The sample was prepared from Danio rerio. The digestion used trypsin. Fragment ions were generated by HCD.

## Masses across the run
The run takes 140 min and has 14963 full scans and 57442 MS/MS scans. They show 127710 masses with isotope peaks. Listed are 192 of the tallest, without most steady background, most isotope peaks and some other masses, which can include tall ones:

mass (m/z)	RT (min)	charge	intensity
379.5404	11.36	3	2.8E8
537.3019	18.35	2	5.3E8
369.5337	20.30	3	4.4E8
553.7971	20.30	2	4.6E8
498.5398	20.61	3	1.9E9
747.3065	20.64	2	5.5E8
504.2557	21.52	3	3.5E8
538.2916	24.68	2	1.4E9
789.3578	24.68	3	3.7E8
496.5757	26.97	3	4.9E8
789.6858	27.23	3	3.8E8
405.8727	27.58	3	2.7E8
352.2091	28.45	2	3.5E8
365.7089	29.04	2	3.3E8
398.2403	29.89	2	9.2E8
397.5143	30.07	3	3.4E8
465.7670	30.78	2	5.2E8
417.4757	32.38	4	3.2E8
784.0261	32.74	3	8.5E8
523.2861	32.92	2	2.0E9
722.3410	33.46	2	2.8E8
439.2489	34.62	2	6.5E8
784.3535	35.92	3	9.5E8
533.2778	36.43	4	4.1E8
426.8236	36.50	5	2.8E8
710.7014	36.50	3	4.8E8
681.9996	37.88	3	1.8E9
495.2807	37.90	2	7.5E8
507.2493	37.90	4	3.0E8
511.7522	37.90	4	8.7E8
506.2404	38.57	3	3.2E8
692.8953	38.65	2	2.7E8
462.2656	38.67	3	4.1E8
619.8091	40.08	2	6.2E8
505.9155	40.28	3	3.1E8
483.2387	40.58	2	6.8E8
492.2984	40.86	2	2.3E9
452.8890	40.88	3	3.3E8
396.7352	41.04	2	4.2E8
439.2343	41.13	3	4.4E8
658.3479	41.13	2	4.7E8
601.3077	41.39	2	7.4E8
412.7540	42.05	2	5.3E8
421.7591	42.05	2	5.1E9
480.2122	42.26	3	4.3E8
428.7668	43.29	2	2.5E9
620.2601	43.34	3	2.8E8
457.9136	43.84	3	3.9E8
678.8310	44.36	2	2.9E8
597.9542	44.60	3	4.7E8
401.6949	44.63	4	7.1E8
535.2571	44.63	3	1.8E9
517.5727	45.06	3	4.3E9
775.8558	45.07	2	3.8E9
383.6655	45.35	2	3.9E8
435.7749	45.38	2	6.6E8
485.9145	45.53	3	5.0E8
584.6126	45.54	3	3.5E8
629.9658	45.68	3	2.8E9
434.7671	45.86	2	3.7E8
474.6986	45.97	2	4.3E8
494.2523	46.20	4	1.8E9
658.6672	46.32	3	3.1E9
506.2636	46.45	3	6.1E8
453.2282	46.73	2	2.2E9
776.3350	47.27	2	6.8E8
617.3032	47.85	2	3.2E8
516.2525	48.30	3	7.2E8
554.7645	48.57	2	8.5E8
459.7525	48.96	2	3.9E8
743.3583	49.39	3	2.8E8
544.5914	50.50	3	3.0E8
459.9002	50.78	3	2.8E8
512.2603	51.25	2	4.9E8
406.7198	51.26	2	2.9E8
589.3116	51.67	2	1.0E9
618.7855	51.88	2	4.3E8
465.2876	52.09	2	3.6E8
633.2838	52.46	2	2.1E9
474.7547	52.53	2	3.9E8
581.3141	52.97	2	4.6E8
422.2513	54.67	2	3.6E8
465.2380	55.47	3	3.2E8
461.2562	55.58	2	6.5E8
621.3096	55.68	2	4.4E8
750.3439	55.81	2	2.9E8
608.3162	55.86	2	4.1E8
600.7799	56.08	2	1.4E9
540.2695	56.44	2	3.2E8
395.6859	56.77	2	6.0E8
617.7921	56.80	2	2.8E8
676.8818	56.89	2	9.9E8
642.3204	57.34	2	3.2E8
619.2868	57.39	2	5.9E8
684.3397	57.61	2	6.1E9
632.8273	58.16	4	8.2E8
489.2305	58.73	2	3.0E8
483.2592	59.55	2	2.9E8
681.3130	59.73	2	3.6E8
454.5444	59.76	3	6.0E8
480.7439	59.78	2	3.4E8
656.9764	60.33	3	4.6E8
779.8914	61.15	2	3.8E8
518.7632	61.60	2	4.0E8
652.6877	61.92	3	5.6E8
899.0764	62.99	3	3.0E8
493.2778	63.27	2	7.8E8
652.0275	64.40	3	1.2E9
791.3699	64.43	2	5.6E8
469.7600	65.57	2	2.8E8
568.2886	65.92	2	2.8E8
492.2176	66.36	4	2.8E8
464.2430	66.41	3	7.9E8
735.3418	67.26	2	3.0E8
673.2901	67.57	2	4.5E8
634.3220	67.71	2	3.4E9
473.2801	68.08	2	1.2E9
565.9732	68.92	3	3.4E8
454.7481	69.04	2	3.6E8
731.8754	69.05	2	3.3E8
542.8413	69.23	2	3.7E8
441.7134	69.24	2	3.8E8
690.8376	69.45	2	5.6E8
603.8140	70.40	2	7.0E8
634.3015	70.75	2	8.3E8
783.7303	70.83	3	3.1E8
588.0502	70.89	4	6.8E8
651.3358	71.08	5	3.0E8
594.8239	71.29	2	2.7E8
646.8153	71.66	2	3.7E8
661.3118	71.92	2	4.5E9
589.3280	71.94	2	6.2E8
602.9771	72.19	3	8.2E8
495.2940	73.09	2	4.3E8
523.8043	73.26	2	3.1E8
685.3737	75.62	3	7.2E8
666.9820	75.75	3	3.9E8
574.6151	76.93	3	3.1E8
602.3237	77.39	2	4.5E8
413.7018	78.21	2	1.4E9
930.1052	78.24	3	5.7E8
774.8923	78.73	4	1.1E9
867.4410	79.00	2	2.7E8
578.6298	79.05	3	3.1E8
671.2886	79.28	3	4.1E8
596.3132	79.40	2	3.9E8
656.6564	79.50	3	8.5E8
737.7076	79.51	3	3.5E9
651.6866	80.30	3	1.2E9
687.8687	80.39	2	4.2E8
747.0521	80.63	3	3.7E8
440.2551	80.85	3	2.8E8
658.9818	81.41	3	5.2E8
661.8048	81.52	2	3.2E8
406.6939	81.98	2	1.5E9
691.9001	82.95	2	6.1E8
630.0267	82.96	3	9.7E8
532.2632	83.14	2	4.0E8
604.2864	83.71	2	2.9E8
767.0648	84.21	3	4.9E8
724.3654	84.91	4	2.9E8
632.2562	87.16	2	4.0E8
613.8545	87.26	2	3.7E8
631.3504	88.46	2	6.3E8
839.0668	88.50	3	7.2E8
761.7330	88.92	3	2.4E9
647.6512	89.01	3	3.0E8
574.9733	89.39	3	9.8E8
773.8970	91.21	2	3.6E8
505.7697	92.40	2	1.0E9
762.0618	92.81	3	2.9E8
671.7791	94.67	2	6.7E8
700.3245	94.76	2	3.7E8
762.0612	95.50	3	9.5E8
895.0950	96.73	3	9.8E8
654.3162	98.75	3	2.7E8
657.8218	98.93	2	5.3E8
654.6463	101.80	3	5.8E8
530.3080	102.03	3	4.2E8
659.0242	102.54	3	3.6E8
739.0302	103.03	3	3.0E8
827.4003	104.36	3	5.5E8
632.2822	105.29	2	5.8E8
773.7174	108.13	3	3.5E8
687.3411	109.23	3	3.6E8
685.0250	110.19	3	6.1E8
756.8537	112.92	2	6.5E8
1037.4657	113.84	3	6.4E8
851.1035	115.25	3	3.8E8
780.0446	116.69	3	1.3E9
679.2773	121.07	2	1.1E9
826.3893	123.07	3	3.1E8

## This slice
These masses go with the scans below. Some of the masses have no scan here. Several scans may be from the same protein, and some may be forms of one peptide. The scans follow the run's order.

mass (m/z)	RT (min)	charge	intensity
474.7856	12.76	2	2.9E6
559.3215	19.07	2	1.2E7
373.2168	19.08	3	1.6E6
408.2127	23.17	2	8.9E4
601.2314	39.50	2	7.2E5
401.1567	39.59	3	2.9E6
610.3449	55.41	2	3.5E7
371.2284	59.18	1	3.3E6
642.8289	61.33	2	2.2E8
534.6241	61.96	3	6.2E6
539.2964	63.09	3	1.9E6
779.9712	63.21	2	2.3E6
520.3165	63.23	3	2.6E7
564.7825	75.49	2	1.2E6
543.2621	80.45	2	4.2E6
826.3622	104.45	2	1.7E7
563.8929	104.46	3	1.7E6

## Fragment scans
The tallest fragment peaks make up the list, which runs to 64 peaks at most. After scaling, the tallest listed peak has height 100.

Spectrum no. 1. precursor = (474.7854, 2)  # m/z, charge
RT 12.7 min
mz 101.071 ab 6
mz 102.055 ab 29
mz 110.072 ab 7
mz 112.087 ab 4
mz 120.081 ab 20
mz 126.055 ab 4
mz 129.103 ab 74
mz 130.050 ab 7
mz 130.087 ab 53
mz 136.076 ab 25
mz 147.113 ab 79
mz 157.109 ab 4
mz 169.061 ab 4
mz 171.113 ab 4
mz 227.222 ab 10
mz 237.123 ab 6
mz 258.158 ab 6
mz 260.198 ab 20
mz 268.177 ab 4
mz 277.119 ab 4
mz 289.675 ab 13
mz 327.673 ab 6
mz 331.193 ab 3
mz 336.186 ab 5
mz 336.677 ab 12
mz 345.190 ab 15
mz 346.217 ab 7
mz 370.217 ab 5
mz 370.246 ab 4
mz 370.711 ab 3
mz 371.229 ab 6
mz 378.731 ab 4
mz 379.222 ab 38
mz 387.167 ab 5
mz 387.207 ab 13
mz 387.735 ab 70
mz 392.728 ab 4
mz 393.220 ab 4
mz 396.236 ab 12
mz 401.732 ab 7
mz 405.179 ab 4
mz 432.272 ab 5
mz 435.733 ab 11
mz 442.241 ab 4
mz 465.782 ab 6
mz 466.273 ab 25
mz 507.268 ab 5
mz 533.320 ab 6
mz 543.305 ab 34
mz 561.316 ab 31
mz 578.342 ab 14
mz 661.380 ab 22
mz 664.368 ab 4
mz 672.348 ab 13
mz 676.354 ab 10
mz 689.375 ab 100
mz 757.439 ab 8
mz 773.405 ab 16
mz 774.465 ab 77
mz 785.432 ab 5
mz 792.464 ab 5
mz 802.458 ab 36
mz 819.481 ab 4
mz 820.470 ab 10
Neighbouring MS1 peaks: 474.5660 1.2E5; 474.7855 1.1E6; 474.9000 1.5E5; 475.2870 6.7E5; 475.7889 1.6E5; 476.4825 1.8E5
Assigned peaks: 101.071 -> Imm-Q; 102.055 -> Imm-E; 112.087 -> Imm-R-NH3; 120.081 -> Imm-F; 129.103 -> y1-H2O; 130.087 -> y1-NH3; 147.113 -> y1; 260.198 -> y2; 268.177 -> b2-NH3; 277.119 -> int. FE; 336.186 -> b5-H2O^2; 336.677 -> b5-NH3^2; 345.190 -> b5^2; 370.246 -> y3-H2O; 371.229 -> y3-NH3; 387.167 -> int. FEQ-H2O; 392.728 -> b6-H2O^2; 393.220 -> b6-NH3^2; 401.732 -> b6^2; 405.179 -> int. FEQ; 432.272 -> b3; 465.782 -> parent-H2O^2; 466.273 -> parent-NH3^2; 533.320 -> a4; 543.305 -> b4-H2O; 561.316 -> b4; 661.380 -> a5; 664.368 -> y5; 672.348 -> b5-NH3; 689.375 -> b5; 774.465 -> a6; 785.432 -> b6-NH3; 792.464 -> y6; 802.458 -> b6
Best candidate: RKFEQIK
Chance of being right: 70%
Next best: RKFEQLK, 30%
Source protein: Polyadenylate-binding protein 1-like isoform X1 (pabpc1l, A0AC58G6B4)

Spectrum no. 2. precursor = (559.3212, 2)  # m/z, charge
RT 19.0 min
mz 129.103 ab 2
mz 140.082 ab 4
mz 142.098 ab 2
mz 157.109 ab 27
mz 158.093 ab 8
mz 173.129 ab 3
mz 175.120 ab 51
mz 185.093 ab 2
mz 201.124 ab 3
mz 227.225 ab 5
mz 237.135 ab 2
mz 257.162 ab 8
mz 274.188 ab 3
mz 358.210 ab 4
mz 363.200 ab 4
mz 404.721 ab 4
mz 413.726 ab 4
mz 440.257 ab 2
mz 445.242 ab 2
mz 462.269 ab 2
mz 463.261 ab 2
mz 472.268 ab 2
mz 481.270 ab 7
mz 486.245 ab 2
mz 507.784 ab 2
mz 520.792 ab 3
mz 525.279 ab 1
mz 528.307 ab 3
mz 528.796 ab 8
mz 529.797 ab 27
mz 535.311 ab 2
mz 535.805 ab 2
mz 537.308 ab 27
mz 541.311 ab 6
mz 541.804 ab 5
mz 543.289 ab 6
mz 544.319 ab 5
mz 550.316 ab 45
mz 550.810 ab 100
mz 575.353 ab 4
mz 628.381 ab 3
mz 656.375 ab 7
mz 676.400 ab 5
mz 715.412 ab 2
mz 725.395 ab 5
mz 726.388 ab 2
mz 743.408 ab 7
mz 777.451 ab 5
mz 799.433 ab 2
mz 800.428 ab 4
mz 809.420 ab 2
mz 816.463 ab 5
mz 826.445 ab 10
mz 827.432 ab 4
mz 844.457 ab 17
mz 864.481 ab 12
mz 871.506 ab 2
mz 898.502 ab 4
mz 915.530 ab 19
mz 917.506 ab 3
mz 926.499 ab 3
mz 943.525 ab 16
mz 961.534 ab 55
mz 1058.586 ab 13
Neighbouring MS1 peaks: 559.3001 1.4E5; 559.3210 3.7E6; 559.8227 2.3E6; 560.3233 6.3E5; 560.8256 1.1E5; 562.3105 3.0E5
Assigned peaks: 157.109 -> y1-H2O; 158.093 -> y1-NH3; 173.129 -> int. IS-CO; 175.120 -> y1; 185.093 -> int. PS; 201.124 -> int. IS; 237.135 -> b2-NH3; 257.162 -> y2-NH3; 274.188 -> y2; 358.210 -> y3-NH3; 363.200 -> b7-H2O^2; 413.726 -> b8-H2O^2; 445.242 -> y4-NH3; 462.269 -> y4; 463.261 -> b9-H2O^2; 472.268 -> b9^2; 481.270 -> y9^2; 525.279 -> b5-H2O; 543.289 -> b5; 550.316 -> parent-H2O^2; 550.810 -> parent-NH3^2; 575.353 -> y5; 628.381 -> a6; 656.375 -> b6; 676.400 -> y6; 715.412 -> a7; 725.395 -> b7-H2O; 743.408 -> b7; 777.451 -> y7; 816.463 -> a8; 826.445 -> b8-H2O; 827.432 -> b8-NH3; 844.457 -> b8; 864.481 -> y8; 915.530 -> a9; 926.499 -> b9-NH3; 943.525 -> b9; 961.534 -> y9
Best candidate: RPSTTISTVR
Chance of being right: 99%
Source protein: Polyadenylate-binding protein 1-like isoform X1 (pabpc1l, A0AC58G6B4)

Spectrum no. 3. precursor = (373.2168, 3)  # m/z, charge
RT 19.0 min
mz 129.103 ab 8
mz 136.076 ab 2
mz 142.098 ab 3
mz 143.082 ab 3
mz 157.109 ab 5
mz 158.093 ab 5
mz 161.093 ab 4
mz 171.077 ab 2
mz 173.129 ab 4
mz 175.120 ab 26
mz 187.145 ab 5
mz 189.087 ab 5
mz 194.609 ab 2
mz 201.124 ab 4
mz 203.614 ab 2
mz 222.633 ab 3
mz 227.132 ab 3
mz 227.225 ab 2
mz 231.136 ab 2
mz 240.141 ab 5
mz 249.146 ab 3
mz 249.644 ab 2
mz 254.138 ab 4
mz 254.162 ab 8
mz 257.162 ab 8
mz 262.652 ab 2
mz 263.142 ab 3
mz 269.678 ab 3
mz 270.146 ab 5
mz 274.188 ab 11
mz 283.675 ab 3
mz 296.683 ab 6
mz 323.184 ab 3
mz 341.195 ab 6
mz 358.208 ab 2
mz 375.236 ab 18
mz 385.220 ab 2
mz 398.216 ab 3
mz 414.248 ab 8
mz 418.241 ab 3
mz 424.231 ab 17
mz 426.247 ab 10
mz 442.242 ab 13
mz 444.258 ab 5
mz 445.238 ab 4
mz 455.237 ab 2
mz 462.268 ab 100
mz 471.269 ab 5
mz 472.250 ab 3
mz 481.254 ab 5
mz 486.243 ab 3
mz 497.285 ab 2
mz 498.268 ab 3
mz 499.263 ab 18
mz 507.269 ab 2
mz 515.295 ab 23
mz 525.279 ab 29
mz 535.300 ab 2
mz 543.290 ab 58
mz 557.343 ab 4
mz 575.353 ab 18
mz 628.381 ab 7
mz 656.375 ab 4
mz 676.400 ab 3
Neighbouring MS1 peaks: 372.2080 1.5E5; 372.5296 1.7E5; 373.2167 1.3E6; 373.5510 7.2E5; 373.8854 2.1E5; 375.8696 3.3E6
The same neutral mass as scan 2, at another charge and at about the same time. Recurring here: scan 2's b5, b6, y1, y2, y4, y5 and y6.
Assigned peaks: 157.109 -> y1-H2O; 158.093 -> y1-NH3; 161.093 -> int. ST-CO; 171.077 -> int. ST-H2O; 173.129 -> int. IS-CO; 175.120 -> y1; 189.087 -> int. ST; 201.124 -> int. IS; 222.633 -> y4-H2O^2; 254.162 -> b2; 257.162 -> y2-NH3; 263.142 -> b5-H2O^2; 274.188 -> y2; 323.184 -> b3-H2O; 341.195 -> b3; 358.208 -> y3-NH3; 375.236 -> y3; 414.248 -> a4; 424.231 -> b4-H2O; 442.242 -> b4; 444.258 -> y4-H2O; 445.238 -> y4-NH3; 462.268 -> y4; 515.295 -> a5; 525.279 -> b5-H2O; 543.290 -> b5; 557.343 -> y5-H2O; 575.353 -> y5; 628.381 -> a6; 656.375 -> b6; 676.400 -> y6
Best candidate: RPSTTISTVR
Chance of being right: 99%
Source protein: Polyadenylate-binding protein 1-like isoform X1 (pabpc1l, A0AC58G6B4)

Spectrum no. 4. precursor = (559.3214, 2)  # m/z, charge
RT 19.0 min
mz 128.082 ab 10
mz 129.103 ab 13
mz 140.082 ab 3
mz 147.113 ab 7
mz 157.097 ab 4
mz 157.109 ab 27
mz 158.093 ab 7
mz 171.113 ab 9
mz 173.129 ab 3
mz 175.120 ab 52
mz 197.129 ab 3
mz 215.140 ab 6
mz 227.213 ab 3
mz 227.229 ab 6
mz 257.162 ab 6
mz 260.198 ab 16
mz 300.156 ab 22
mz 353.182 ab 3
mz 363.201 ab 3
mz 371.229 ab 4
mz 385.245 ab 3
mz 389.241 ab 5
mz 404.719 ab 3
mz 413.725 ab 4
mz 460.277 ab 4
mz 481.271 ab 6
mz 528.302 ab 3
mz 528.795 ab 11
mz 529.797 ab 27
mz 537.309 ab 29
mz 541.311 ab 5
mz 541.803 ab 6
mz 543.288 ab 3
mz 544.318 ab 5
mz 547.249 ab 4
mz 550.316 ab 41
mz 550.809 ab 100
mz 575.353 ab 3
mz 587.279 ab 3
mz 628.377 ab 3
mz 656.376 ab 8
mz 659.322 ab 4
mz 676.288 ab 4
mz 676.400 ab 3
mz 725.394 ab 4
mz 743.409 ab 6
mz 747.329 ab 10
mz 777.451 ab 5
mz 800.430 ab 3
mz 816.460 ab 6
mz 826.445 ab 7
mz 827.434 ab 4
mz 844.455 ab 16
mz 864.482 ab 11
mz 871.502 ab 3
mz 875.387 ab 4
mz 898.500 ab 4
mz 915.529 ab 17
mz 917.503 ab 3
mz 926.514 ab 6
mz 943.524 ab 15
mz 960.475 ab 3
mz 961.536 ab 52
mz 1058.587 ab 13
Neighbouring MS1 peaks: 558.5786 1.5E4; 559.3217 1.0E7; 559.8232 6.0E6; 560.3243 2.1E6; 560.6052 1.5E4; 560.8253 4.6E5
Same neutral mass as scan 3, in a different charge state and at about the same time. Shared peaks include scan 3's b5, b6, y1, y5 and y6.
Assigned peaks: 157.109 -> y1-H2O; 158.093 -> y1-NH3; 175.120 -> y1; 197.129 -> int. TI-H2O; 215.140 -> int. TI; 257.162 -> y2-NH3; 363.201 -> b7-H2O^2; 413.725 -> b8-H2O^2; 481.271 -> y9^2; 543.288 -> b5; 550.316 -> parent-H2O^2; 550.809 -> parent-NH3^2; 575.353 -> y5; 628.377 -> a6; 656.376 -> b6; 676.400 -> y6; 725.394 -> b7-H2O; 743.409 -> b7; 777.451 -> y7; 816.460 -> a8; 826.445 -> b8-H2O; 827.434 -> b8-NH3; 844.455 -> b8; 864.482 -> y8; 915.529 -> a9; 943.524 -> b9; 961.536 -> y9
Best candidate: RPSTTISTVR
Chance of being right: 99%
Source protein: Polyadenylate-binding protein 1-like isoform X1 (pabpc1l, A0AC58G6B4)

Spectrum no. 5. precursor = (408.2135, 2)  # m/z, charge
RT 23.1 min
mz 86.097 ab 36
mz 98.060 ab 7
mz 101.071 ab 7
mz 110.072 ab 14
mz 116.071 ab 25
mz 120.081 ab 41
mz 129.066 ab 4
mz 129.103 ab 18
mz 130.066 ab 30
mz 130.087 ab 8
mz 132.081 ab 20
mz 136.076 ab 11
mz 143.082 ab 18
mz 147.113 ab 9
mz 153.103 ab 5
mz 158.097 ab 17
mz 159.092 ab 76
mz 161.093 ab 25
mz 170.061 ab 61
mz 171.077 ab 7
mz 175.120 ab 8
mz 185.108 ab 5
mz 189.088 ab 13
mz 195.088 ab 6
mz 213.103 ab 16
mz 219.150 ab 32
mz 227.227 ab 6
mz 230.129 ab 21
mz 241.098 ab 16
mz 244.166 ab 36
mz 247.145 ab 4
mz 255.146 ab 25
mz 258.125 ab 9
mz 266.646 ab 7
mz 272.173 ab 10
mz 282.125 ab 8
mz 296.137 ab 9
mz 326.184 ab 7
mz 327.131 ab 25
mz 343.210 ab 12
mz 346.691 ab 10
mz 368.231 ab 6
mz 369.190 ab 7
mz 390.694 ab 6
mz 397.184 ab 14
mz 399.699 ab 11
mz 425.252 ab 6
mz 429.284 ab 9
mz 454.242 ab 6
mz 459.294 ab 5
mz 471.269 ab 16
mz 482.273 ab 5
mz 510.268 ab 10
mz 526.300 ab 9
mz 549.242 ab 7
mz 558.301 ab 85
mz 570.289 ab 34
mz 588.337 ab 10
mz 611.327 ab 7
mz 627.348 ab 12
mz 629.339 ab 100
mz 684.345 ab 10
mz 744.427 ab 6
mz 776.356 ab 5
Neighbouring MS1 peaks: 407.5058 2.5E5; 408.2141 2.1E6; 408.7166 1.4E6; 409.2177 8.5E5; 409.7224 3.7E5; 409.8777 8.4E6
Assigned peaks: 101.071 -> Imm-Q; 159.092 -> Imm-W; 175.120 -> y1; 230.129 -> a2; 255.146 -> y2-NH3; 258.125 -> b2; 272.173 -> y2; 326.184 -> y3-NH3; 343.210 -> y3; 399.699 -> parent-NH3^2; 454.242 -> y4-NH3; 471.269 -> y4; 558.301 -> y5; 611.327 -> y6-H2O; 629.339 -> y6
Best candidate: WASQAPR
Chance of being right: 99%
Source protein: Polyadenylate-binding protein 1-like isoform X1 (pabpc1l, A0AC58G6B4)

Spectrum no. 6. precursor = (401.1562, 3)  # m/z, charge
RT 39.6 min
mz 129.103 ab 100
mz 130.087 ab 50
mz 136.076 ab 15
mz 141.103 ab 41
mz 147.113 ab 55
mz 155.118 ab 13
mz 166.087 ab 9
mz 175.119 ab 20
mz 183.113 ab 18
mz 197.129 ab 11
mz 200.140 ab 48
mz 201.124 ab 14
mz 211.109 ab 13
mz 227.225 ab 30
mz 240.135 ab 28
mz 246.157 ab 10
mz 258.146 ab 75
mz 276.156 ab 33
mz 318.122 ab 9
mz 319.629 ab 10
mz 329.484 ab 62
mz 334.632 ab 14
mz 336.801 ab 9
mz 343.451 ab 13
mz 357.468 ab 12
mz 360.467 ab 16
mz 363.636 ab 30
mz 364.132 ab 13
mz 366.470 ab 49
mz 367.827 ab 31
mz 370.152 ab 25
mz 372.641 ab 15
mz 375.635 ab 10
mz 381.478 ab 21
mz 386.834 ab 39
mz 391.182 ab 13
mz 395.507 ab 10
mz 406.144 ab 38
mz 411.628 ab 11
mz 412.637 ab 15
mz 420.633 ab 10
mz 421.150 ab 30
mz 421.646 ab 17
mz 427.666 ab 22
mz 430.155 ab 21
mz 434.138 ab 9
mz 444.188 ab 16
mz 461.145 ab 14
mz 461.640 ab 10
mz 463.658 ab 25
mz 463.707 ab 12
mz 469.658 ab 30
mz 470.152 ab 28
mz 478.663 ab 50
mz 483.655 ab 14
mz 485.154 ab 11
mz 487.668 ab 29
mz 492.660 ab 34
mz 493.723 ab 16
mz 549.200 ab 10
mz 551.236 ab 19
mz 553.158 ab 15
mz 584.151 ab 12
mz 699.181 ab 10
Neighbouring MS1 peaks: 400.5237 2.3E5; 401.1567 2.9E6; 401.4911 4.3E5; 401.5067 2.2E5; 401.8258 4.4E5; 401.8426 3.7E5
Assigned peaks: 129.103 -> y1-H2O; 130.087 -> y1-NH3; 147.113 -> y1; 200.140 -> a2; 211.109 -> b2-NH3; 258.146 -> y2-H2O; 276.156 -> y2; 391.182 -> y3; 421.150 -> y7-H2O^2; 421.646 -> y7-NH3^2; 430.155 -> y7^2; 478.663 -> y8-H2O^2; 487.668 -> y8^2
Best candidate: NLDDSIDDEK plus a calcium ion in place of two protons (+37.947 Da), site not determined
Chance of being right: 90%
Source protein: Polyadenylate-binding protein 1-like isoform X1 (pabpc1l, A0AC58G6B4)

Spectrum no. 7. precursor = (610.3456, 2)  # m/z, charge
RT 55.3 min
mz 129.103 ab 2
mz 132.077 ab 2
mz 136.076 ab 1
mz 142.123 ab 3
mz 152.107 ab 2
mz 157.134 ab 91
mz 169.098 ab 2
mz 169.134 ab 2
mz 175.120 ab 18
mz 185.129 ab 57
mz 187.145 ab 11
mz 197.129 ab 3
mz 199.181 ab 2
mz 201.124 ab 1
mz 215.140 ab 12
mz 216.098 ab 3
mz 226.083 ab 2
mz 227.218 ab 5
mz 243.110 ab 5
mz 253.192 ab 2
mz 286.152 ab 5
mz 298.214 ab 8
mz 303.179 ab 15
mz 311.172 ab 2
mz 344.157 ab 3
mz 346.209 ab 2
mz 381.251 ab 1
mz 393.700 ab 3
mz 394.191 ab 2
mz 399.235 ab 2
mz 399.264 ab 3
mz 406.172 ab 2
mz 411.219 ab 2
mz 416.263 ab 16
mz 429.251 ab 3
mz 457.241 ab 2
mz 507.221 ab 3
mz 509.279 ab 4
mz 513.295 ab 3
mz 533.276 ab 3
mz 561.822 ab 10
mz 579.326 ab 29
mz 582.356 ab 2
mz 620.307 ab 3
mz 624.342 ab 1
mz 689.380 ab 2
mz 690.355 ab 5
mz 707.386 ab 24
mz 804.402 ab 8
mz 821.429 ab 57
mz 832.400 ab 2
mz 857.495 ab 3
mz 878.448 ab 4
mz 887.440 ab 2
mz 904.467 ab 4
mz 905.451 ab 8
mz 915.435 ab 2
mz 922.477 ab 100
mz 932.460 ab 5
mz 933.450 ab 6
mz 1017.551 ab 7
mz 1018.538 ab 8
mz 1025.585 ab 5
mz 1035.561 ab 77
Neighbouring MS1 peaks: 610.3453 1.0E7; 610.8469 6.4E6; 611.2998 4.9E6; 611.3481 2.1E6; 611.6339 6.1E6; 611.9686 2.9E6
Assigned peaks: 136.076 -> Imm-Y; 157.134 -> a2; 175.120 -> y1; 185.129 -> b2; 187.145 -> int. LT-CO; 197.129 -> int. LT-H2O; 215.140 -> int. LT; 216.098 -> int. TN; 243.110 -> int. NQ; 286.152 -> y2-NH3; 298.214 -> b3; 303.179 -> y2; 344.157 -> int. TNQ; 381.251 -> b4-H2O; 399.235 -> y3-NH3; 399.264 -> b4; 406.172 -> int. NQY; 411.219 -> y6^2; 416.263 -> y3; 457.241 -> int. LTNQ; 507.221 -> int. TNQY; 509.279 -> y8-H2O^2; 533.276 -> int. QYIQ; 579.326 -> y4; 624.342 -> b6-NH3; 690.355 -> y5-NH3; 707.386 -> y5; 804.402 -> y6-NH3; 821.429 -> y6; 904.467 -> y7-H2O; 905.451 -> y7-NH3; 922.477 -> y7; 1017.551 -> y8-H2O; 1018.538 -> y8-NH3; 1035.561 -> y8
Best candidate: AILTNQYIQR
Chance of being right: 99%
Source protein: Polyadenylate-binding protein 1-like isoform X1 (pabpc1l, A0AC58G6B4)

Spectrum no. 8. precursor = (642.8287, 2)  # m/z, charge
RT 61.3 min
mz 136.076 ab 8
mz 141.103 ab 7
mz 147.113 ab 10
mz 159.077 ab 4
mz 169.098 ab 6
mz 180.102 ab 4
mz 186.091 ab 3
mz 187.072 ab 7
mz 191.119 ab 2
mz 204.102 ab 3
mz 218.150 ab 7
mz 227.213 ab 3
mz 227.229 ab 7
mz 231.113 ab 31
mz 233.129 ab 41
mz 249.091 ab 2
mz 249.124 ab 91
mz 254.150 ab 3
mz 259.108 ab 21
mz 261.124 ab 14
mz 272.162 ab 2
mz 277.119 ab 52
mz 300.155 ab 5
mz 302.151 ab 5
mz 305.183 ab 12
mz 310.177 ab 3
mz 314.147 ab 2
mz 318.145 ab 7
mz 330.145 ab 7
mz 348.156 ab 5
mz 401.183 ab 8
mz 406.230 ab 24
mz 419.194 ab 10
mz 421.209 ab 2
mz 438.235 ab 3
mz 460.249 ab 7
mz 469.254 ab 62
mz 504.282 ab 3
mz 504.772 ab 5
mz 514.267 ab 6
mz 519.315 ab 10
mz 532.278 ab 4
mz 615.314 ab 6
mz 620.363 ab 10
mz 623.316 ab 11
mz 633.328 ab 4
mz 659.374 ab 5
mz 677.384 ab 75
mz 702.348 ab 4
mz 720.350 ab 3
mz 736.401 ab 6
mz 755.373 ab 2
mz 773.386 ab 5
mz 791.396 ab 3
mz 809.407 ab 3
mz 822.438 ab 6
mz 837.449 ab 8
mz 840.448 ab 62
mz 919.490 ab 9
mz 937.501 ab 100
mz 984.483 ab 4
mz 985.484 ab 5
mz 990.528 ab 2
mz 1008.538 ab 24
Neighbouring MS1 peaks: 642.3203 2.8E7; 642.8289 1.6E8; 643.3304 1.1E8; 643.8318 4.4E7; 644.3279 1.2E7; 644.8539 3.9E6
Assigned peaks: 136.076 -> Imm-Y; 141.103 -> int. AP-CO; 147.113 -> y1; 159.077 -> int. GT; 169.098 -> int. AP; 218.150 -> y2; 233.129 -> int. PY-CO; 249.124 -> a2; 254.150 -> int. GTI-H2O; 259.108 -> b2-H2O; 261.124 -> int. PY; 272.162 -> int. GTI; 277.119 -> b2; 305.183 -> y3; 318.145 -> int. PYG; 330.145 -> b3-H2O; 348.156 -> b3; 406.230 -> y4; 419.194 -> int. PYGT; 460.249 -> y9-H2O^2; 469.254 -> y9^2; 504.772 -> y10^2; 519.315 -> y5; 532.278 -> int. PYGTI; 620.363 -> y6; 633.328 -> int. PYGTIT; 659.374 -> y7-H2O; 677.384 -> y7; 822.438 -> y8-H2O; 840.448 -> y8; 919.490 -> y9-H2O; 937.501 -> y9; 990.528 -> y10-H2O; 1008.538 -> y10
Best candidate: EFAPYGTITSAK
Chance of being right: 99%
Source protein: Polyadenylate-binding protein 1-like isoform X1 (pabpc1l, A0AC58G6B4)
Another precursor seems to contribute: DAIM[+15.9949]TIGQQYK, 2+, precursor 642.32. Ions: 187.072 -> b2; 300.155 -> b3; 310.177 -> y2; 438.235 -> y3; 623.316 -> y5; 736.401 -> y6; 837.449 -> y7; 984.483 -> y8

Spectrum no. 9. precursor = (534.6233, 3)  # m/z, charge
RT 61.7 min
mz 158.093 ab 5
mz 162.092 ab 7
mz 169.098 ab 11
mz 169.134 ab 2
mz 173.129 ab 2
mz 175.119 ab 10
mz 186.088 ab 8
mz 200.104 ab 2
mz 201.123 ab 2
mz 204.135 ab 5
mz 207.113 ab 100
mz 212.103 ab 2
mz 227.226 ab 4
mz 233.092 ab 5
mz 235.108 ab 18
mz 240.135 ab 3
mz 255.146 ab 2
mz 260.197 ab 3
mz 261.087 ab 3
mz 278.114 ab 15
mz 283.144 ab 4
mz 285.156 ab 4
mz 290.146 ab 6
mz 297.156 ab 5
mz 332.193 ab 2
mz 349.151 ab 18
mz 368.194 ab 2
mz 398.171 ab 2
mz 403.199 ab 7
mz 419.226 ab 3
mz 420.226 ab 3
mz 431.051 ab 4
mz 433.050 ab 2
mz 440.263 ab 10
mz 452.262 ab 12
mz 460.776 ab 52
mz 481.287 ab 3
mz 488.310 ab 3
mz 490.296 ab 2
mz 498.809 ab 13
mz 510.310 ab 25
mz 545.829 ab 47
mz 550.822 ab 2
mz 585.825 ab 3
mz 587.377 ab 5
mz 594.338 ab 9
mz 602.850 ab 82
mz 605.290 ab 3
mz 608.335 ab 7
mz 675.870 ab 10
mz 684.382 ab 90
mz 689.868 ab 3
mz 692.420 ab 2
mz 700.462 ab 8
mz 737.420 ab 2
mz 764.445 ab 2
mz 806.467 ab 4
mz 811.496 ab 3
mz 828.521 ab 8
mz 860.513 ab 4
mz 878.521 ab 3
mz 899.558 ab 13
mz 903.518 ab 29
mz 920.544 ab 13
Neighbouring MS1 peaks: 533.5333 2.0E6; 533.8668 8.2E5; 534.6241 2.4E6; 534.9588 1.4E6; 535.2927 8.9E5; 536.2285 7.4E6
Assigned peaks: 158.093 -> y1-NH3; 169.098 -> int. PA; 175.119 -> y1; 186.088 -> int. NA; 207.113 -> a2; 212.103 -> int. PN; 235.108 -> b2; 255.146 -> y2-NH3; 278.114 -> int. YN; 285.156 -> int. NAV; 349.151 -> int. YNA; 398.171 -> b3; 440.263 -> y4; 452.262 -> y8-NH3^2; 460.776 -> y8^2; 481.287 -> int. PNLR; 510.310 -> y9^2; 545.829 -> y10^2; 594.338 -> y11-NH3^2; 602.850 -> y11^2; 675.870 -> y12-NH3^2; 684.382 -> y12^2; 692.420 -> y6-NH3; 806.467 -> y7-NH3; 903.518 -> y8-NH3; 920.544 -> y8
Best candidate: SFYNAVPNLRPAPR
Chance of being right: 99%
Source protein: Polyadenylate-binding protein 1-like isoform X1 (pabpc1l, A0AC58G6B4)

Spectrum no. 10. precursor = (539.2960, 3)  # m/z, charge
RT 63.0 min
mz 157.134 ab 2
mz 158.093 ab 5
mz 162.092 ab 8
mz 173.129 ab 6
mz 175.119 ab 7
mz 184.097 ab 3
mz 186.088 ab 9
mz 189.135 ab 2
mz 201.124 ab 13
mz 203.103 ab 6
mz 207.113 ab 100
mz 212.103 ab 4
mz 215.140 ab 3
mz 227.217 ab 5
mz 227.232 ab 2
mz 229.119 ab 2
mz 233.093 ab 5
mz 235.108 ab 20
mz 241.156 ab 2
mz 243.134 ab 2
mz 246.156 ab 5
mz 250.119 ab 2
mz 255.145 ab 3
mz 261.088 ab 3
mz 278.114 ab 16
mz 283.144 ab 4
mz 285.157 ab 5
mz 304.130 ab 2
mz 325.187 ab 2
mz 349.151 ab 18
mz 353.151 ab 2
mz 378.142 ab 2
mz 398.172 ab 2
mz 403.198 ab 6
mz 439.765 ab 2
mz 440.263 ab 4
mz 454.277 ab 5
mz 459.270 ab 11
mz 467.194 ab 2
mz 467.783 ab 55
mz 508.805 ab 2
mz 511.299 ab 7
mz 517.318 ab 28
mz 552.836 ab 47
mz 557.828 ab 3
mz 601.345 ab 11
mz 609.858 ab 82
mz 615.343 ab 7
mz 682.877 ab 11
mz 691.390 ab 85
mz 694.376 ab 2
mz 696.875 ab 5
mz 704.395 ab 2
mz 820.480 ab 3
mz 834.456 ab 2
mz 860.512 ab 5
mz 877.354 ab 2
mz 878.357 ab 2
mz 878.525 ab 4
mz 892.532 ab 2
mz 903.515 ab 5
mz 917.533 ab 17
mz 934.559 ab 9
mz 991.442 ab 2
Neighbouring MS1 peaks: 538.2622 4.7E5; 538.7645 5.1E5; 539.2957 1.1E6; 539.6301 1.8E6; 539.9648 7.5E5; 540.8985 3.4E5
Relative to scan 9, this peptide measures about 14.02 Da heavier. The peaks in common include scan 9's b2, b3, y1 and y4. Moved by the same mass, divided by the ion's charge: that scan's y8 to 934.559, y8^2 to 467.783, y9^2 to 517.318, y10^2 to 552.836, y11^2 to 609.858.
Assigned peaks: 158.093 -> y1-NH3; 175.119 -> y1; 186.088 -> int. NA; 207.113 -> a2; 212.103 -> int. PN; 235.108 -> b2; 250.119 -> int. YN-CO; 255.145 -> y2-NH3; 278.114 -> int. YN; 285.157 -> int. NAV; 325.187 -> int. PNL; 349.151 -> int. YNA; 398.172 -> b3; 440.263 -> y4; 459.270 -> y8-NH3^2; 467.783 -> y8^2; 508.805 -> y9-NH3^2; 517.318 -> y9^2; 552.836 -> y10^2; 601.345 -> y11-NH3^2; 609.858 -> y11^2; 682.877 -> y12-NH3^2; 691.390 -> y12^2; 820.480 -> y7-NH3; 917.533 -> y8-NH3; 934.559 -> y8
Best candidate: SFYNAVPNLR[+14.0157]PAPR
Chance of being right: 90%
Source protein: Polyadenylate-binding protein 1-like isoform X1 (pabpc1l, A0AC58G6B4)

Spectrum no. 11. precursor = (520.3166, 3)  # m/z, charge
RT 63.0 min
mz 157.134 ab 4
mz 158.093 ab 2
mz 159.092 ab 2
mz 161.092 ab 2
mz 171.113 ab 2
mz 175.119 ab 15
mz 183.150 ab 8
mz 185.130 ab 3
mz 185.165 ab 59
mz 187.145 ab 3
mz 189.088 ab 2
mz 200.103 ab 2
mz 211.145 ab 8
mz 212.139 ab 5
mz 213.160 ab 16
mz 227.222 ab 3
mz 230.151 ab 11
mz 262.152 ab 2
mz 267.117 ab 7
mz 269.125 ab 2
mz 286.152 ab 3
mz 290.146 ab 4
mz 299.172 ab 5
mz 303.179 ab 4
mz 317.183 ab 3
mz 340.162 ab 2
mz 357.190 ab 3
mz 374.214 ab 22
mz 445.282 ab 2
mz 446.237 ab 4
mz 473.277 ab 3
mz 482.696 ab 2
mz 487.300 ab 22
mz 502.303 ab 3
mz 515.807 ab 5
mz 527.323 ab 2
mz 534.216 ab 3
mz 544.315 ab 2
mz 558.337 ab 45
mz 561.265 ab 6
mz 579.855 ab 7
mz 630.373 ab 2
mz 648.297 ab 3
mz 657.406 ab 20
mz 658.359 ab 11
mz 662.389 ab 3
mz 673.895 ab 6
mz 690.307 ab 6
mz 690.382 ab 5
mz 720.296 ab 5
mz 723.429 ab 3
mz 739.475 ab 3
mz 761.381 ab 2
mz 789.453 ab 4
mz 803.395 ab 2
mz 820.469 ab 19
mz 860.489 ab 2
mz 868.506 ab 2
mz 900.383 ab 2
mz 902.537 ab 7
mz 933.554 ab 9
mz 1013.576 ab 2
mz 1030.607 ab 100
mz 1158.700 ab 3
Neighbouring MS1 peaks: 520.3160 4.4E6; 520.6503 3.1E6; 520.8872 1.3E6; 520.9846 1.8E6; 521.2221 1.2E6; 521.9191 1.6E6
Assigned peaks: 157.134 -> int. AL-CO; 158.093 -> y1-NH3; 161.092 -> int. ST-CO; 171.113 -> int. VA; 175.119 -> y1; 183.150 -> int. PL-CO; 185.130 -> int. AL; 185.165 -> a2; 189.088 -> int. ST; 200.103 -> int. AQ; 211.145 -> int. PL; 212.139 -> int. TK-H2O; 213.160 -> b2; 230.151 -> int. TK; 286.152 -> y2-NH3; 299.172 -> int. STK-H2O; 303.179 -> y2; 317.183 -> int. STK; 357.190 -> y3-NH3; 374.214 -> y3; 473.277 -> int. PLYV; 487.300 -> y4; 502.303 -> int. KPLY; 515.807 -> y9^2; 544.315 -> int. PLYVA; 558.337 -> y5; 579.855 -> y10^2; 630.373 -> y11^2; 657.406 -> y6; 673.895 -> y12^2; 723.429 -> y13^2; 739.475 -> b7; 820.469 -> y7; 902.537 -> b8; 933.554 -> y8; 1013.576 -> y9-NH3; 1030.607 -> y9; 1158.700 -> y10
Best candidate: IVSTKPLYVALAQR
Chance of being right: 99%
Source protein: Polyadenylate-binding protein 1-like isoform X1 (pabpc1l, A0AC58G6B4)

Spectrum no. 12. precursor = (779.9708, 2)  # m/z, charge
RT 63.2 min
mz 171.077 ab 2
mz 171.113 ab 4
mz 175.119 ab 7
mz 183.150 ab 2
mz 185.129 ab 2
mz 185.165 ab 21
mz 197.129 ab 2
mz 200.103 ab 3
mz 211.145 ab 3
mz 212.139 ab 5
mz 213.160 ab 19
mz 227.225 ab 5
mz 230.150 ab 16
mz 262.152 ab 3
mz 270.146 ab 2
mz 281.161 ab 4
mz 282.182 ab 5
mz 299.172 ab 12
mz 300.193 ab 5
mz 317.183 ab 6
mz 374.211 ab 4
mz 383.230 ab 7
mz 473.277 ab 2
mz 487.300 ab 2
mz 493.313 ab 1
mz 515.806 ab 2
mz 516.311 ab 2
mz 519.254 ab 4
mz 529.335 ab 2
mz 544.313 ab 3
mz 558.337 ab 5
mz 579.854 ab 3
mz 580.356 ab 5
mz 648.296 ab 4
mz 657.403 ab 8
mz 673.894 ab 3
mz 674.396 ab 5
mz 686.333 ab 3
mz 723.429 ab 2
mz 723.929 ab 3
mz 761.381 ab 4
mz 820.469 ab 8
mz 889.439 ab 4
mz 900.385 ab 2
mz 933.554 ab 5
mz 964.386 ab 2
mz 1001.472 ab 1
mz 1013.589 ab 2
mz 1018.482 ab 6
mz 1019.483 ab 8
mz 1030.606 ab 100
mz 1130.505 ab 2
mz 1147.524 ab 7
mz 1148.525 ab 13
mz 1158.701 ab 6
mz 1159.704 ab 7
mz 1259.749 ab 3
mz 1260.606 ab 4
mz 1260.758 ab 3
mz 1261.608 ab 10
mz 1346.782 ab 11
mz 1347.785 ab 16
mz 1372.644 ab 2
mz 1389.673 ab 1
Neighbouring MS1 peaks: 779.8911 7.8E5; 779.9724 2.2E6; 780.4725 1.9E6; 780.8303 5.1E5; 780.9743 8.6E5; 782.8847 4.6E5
Same neutral mass as scan 11, at another charge and at about the same time. Shared peaks include scan 11's y7, y8, y9, y9^2, y10, y10^2, y12^2 and y13^2.
Assigned peaks: 171.113 -> int. VA; 175.119 -> y1; 183.150 -> int. PL-CO; 185.129 -> int. AL; 185.165 -> a2; 200.103 -> int. AQ; 211.145 -> int. PL; 212.139 -> int. TK-H2O; 213.160 -> b2; 230.150 -> int. TK; 282.182 -> b3-H2O; 299.172 -> int. STK-H2O; 300.193 -> b3; 317.183 -> int. STK; 374.211 -> int. PLY; 383.230 -> b4-H2O; 473.277 -> int. PLYV; 487.300 -> y4; 515.806 -> y9^2; 516.311 -> y9^2 isotope; 529.335 -> b5; 544.313 -> int. PLYVA; 558.337 -> y5; 579.854 -> y10^2; 657.403 -> y6; 673.894 -> y12^2; 723.429 -> y13^2; 723.929 -> y13^2 isotope; 820.469 -> y7; 933.554 -> y8; 1013.589 -> y9-NH3; 1030.606 -> y9; 1158.701 -> y10; 1159.704 -> y10 isotope; 1259.749 -> y11; 1260.758 -> y11 isotope; 1346.782 -> y12; 1347.785 -> y12 isotope
Best candidate: IVSTKPLYVALAQR
Chance of being right: 99%
Source protein: Polyadenylate-binding protein 1-like isoform X1 (pabpc1l, A0AC58G6B4)

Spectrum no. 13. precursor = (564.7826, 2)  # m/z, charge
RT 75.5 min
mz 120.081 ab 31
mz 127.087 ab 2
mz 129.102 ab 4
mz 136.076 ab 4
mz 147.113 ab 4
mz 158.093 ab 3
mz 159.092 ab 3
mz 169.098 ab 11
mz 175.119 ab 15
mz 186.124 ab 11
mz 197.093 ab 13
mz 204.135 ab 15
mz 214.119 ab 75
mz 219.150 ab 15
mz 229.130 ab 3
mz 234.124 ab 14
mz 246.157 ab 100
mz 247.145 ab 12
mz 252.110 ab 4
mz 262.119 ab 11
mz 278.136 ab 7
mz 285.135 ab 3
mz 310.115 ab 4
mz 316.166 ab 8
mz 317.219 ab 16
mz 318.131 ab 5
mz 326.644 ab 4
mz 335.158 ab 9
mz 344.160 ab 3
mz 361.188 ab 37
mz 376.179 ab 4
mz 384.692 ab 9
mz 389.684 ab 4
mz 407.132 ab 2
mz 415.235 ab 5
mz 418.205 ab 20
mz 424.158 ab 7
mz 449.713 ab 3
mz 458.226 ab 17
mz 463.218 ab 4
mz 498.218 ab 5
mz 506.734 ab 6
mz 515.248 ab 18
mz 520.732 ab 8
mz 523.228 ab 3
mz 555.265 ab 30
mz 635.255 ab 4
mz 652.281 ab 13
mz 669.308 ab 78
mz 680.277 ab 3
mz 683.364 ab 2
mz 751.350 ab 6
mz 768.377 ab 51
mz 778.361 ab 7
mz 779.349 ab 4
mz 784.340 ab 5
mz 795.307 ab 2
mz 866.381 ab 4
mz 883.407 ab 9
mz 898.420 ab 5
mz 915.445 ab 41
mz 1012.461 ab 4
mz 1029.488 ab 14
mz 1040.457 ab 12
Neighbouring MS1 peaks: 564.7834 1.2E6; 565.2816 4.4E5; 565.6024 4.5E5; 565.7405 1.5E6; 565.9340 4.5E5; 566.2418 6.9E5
Assigned peaks: 120.081 -> Imm-F; 158.093 -> y1-NH3; 175.119 -> y1; 186.124 -> a2; 197.093 -> b2-NH3; 214.119 -> b2; 219.150 -> int. FV-CO; 229.130 -> y2-NH3; 234.124 -> int. NF-CO; 246.157 -> y2; 247.145 -> int. FV; 252.110 -> int. NH; 262.119 -> int. NF; 278.136 -> y5^2; 310.115 -> int. HGD; 326.644 -> y6-NH3^2; 335.158 -> y6^2; 344.160 -> b3-NH3; 361.188 -> b3; 376.179 -> b7-NH3^2; 384.692 -> b7^2; 418.205 -> y4; 424.158 -> int. NHGD; 449.713 -> y8-NH3^2; 458.226 -> y8^2; 506.734 -> y9-NH3^2; 515.248 -> y9^2; 555.265 -> y5; 652.281 -> y6-NH3; 669.308 -> y6; 751.350 -> b7-NH3; 768.377 -> b7; 866.381 -> b8-NH3; 883.407 -> b8; 898.420 -> y8-NH3; 915.445 -> y8; 1012.461 -> y9-NH3; 1029.488 -> y9
Best candidate: VNFVNHGDAR
Chance of being right: 99%
Source protein: Polyadenylate-binding protein 1-like isoform X1 (pabpc1l, A0AC58G6B4)

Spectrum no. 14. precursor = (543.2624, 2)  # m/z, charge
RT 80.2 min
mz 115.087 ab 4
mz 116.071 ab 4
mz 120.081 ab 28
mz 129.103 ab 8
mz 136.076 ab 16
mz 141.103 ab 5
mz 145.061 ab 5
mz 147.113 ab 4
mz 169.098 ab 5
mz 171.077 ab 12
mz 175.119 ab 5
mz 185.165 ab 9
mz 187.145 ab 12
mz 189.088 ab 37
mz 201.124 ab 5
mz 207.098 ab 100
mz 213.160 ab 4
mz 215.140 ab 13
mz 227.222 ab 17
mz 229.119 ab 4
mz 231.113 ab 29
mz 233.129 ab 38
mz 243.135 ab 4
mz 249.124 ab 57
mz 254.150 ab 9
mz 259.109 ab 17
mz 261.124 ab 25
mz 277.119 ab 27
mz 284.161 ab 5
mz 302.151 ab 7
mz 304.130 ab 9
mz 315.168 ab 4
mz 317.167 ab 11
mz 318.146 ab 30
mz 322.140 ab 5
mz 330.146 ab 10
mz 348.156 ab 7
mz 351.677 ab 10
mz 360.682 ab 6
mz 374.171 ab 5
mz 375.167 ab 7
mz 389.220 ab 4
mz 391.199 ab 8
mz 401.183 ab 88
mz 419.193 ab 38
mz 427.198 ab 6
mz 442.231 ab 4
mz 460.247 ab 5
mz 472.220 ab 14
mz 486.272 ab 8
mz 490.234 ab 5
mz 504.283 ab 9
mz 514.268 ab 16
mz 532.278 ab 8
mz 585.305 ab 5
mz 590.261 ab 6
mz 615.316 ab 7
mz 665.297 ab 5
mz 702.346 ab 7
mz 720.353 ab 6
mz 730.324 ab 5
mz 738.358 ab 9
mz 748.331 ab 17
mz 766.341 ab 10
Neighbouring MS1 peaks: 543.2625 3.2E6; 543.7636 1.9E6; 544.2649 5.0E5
Against scan 8, this peptide measures about 199.13 Da lighter. The peaks in common include scan 8's b2 and b3. Moved by the same mass: that scan's y4 to 207.098 (y2 here).
Assigned peaks: 120.081 -> Imm-F; 136.076 -> Imm-Y; 141.103 -> int. AP-CO; 169.098 -> int. AP; 187.145 -> int. TI-CO; 189.088 -> y2-H2O; 207.098 -> y2; 215.140 -> int. TI; 233.129 -> int. PY-CO; 249.124 -> a2; 259.109 -> b2-H2O; 261.124 -> int. PY; 277.119 -> b2; 304.130 -> int. YGT-H2O; 318.146 -> int. PYG; 322.140 -> int. YGT; 330.146 -> b3-H2O; 348.156 -> b3; 419.193 -> int. PYGT; 427.198 -> b4-H2O; 532.278 -> int. PYGTI; 590.261 -> b5-H2O; 665.297 -> b6; 720.353 -> y7-H2O; 748.331 -> b7-H2O; 766.341 -> b7
Best candidate: EFAPYGTITS
Chance of being right: 99%
Source protein: Polyadenylate-binding protein 1-like isoform X1 (pabpc1l, A0AC58G6B4)

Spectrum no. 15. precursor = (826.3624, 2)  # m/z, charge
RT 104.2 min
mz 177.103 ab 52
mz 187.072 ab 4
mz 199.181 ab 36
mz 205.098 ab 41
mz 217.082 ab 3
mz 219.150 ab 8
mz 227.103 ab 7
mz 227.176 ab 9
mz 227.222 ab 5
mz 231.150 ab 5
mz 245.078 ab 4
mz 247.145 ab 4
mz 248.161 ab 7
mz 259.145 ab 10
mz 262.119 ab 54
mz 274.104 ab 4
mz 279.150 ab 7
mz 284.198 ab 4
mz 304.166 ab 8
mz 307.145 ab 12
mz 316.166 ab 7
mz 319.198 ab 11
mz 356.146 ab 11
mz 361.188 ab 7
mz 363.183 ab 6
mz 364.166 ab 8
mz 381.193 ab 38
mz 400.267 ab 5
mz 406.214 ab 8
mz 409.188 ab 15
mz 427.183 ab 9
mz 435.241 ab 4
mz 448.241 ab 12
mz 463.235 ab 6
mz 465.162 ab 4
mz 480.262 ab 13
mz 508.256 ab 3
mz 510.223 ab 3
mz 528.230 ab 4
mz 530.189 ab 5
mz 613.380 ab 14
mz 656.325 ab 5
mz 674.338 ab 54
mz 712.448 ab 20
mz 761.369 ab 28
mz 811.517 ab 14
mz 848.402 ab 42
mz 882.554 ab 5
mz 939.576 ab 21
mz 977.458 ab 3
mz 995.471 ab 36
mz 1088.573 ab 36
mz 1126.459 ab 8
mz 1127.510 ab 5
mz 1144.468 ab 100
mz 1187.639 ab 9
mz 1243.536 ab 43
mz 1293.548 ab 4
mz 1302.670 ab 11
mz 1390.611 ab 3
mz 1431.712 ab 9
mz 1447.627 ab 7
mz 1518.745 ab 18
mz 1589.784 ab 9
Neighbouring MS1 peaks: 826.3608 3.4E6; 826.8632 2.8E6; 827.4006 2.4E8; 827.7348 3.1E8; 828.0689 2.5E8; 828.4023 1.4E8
Assigned peaks: 177.103 -> a2; 205.098 -> b2; 219.150 -> int. FV-CO; 227.103 -> int. PE; 247.145 -> int. FV; 248.161 -> y2; 262.119 -> b3; 304.166 -> int. GFV; 319.198 -> y3; 356.146 -> int. PEE; 381.193 -> a4; 409.188 -> b4; 427.183 -> int. PEEA; 448.241 -> y4; 480.262 -> a5; 508.256 -> b5; 528.230 -> int. PEEAT; 656.325 -> y6-H2O; 674.338 -> y6; 761.369 -> y7; 848.402 -> y8; 977.458 -> y9-H2O; 995.471 -> y9; 1126.459 -> y10-H2O; 1144.468 -> y10; 1243.536 -> y11; 1390.611 -> y12; 1447.627 -> y13
Best candidate: GFGFVC[+45.9877]FSSPEEATK
Chance of being right: 90%
Source protein: Polyadenylate-binding protein 1-like isoform X1 (pabpc1l, A0AC58G6B4)

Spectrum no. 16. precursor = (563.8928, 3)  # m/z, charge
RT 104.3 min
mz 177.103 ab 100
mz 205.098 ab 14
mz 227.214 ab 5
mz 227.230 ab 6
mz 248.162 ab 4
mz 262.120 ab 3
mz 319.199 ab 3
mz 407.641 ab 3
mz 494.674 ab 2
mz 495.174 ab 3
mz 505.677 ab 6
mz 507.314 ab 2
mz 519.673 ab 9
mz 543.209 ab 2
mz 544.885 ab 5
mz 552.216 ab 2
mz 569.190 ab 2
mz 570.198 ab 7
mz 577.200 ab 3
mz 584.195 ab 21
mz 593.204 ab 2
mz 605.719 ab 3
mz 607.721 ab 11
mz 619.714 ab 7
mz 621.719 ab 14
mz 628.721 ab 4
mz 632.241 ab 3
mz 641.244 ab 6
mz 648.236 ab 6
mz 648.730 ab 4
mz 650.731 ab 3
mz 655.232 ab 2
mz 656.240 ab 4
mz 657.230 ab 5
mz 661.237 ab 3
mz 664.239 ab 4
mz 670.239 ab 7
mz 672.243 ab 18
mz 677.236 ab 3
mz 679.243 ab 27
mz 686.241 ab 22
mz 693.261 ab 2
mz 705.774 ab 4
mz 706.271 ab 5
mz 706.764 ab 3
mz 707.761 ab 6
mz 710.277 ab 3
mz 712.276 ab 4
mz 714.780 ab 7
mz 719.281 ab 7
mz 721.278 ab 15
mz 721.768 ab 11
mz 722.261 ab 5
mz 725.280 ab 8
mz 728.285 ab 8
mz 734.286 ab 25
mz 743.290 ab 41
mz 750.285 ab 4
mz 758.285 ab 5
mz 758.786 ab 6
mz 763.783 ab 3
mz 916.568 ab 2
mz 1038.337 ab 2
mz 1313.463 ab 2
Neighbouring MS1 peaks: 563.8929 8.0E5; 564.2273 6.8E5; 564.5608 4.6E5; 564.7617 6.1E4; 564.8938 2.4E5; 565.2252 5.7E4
Assigned peaks: 177.103 -> a2; 205.098 -> b2; 248.162 -> y2; 262.120 -> b3; 319.199 -> y3; 543.209 -> int. FVC[+45.9877]F; 544.885 -> y14^3; 632.241 -> y11-H2O^2; 641.244 -> y11^2; 705.774 -> y12-H2O^2; 706.271 -> y12-NH3^2; 714.780 -> y12^2; 734.286 -> y13-H2O^2; 743.290 -> y13^2
Best candidate: GFGFVC[+45.9877]FSSPEEATK with a calcium ion in place of two protons (+37.947 Da); the site is not settled
Chance of being right: 35%
Next best: another sequence or form, 65%
Source protein: Polyadenylate-binding protein 1-like isoform X1 (pabpc1l, A0AC58G6B4), if the peptide is right

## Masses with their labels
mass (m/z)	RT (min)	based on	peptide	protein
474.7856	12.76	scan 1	RKFEQIK (I or L uncertain)	pabpc1l
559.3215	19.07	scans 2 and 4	RPSTTISTVR	pabpc1l
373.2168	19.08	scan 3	RPSTTISTVR	pabpc1l
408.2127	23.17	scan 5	WASQAPR	pabpc1l
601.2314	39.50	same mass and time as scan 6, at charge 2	NLDDSIDDEK plus a calcium ion in place of two protons (+37.947 Da), site not determined	pabpc1l
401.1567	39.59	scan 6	NLDDSIDDEK, carrying a calcium ion in place of two protons (+37.947 Da) at an undetermined site	pabpc1l
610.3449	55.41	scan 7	AILTNQYIQR	pabpc1l
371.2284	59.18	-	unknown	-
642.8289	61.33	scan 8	EFAPYGTITSAK	pabpc1l
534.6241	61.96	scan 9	SFYNAVPNLRPAPR	pabpc1l
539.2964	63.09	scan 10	SFYNAVPNLR[+14.0157]PAPR	pabpc1l
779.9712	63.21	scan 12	IVSTKPLYVALAQR	pabpc1l
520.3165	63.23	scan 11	IVSTKPLYVALAQR	pabpc1l
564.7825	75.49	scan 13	VNFVNHGDAR	pabpc1l
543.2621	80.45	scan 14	EFAPYGTITS	pabpc1l
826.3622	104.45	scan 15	GFGFVC[+45.9877]FSSPEEATK	pabpc1l
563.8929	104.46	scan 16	GFGFVC[+45.9877]FSSPEEATK plus a calcium ion in place of two protons (+37.947 Da), site not determined (only a guess)	pabpc1l, if the peptide is right

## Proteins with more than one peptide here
- Scans 1, 2, 3, 4, 5, 6, 7, 8, 9, 10, 11, 12, 13, 14 and 15: 11 peptides of Polyadenylate-binding protein 1-like isoform X1 (pabpc1l, A0AC58G6B4). These scans cover residues 236-245, 278-284, 300-309, 313-324, 334-348, 357-370, 376-385, 417-437 and 454-463 of its 620 residues. Scan 16 may belong here too.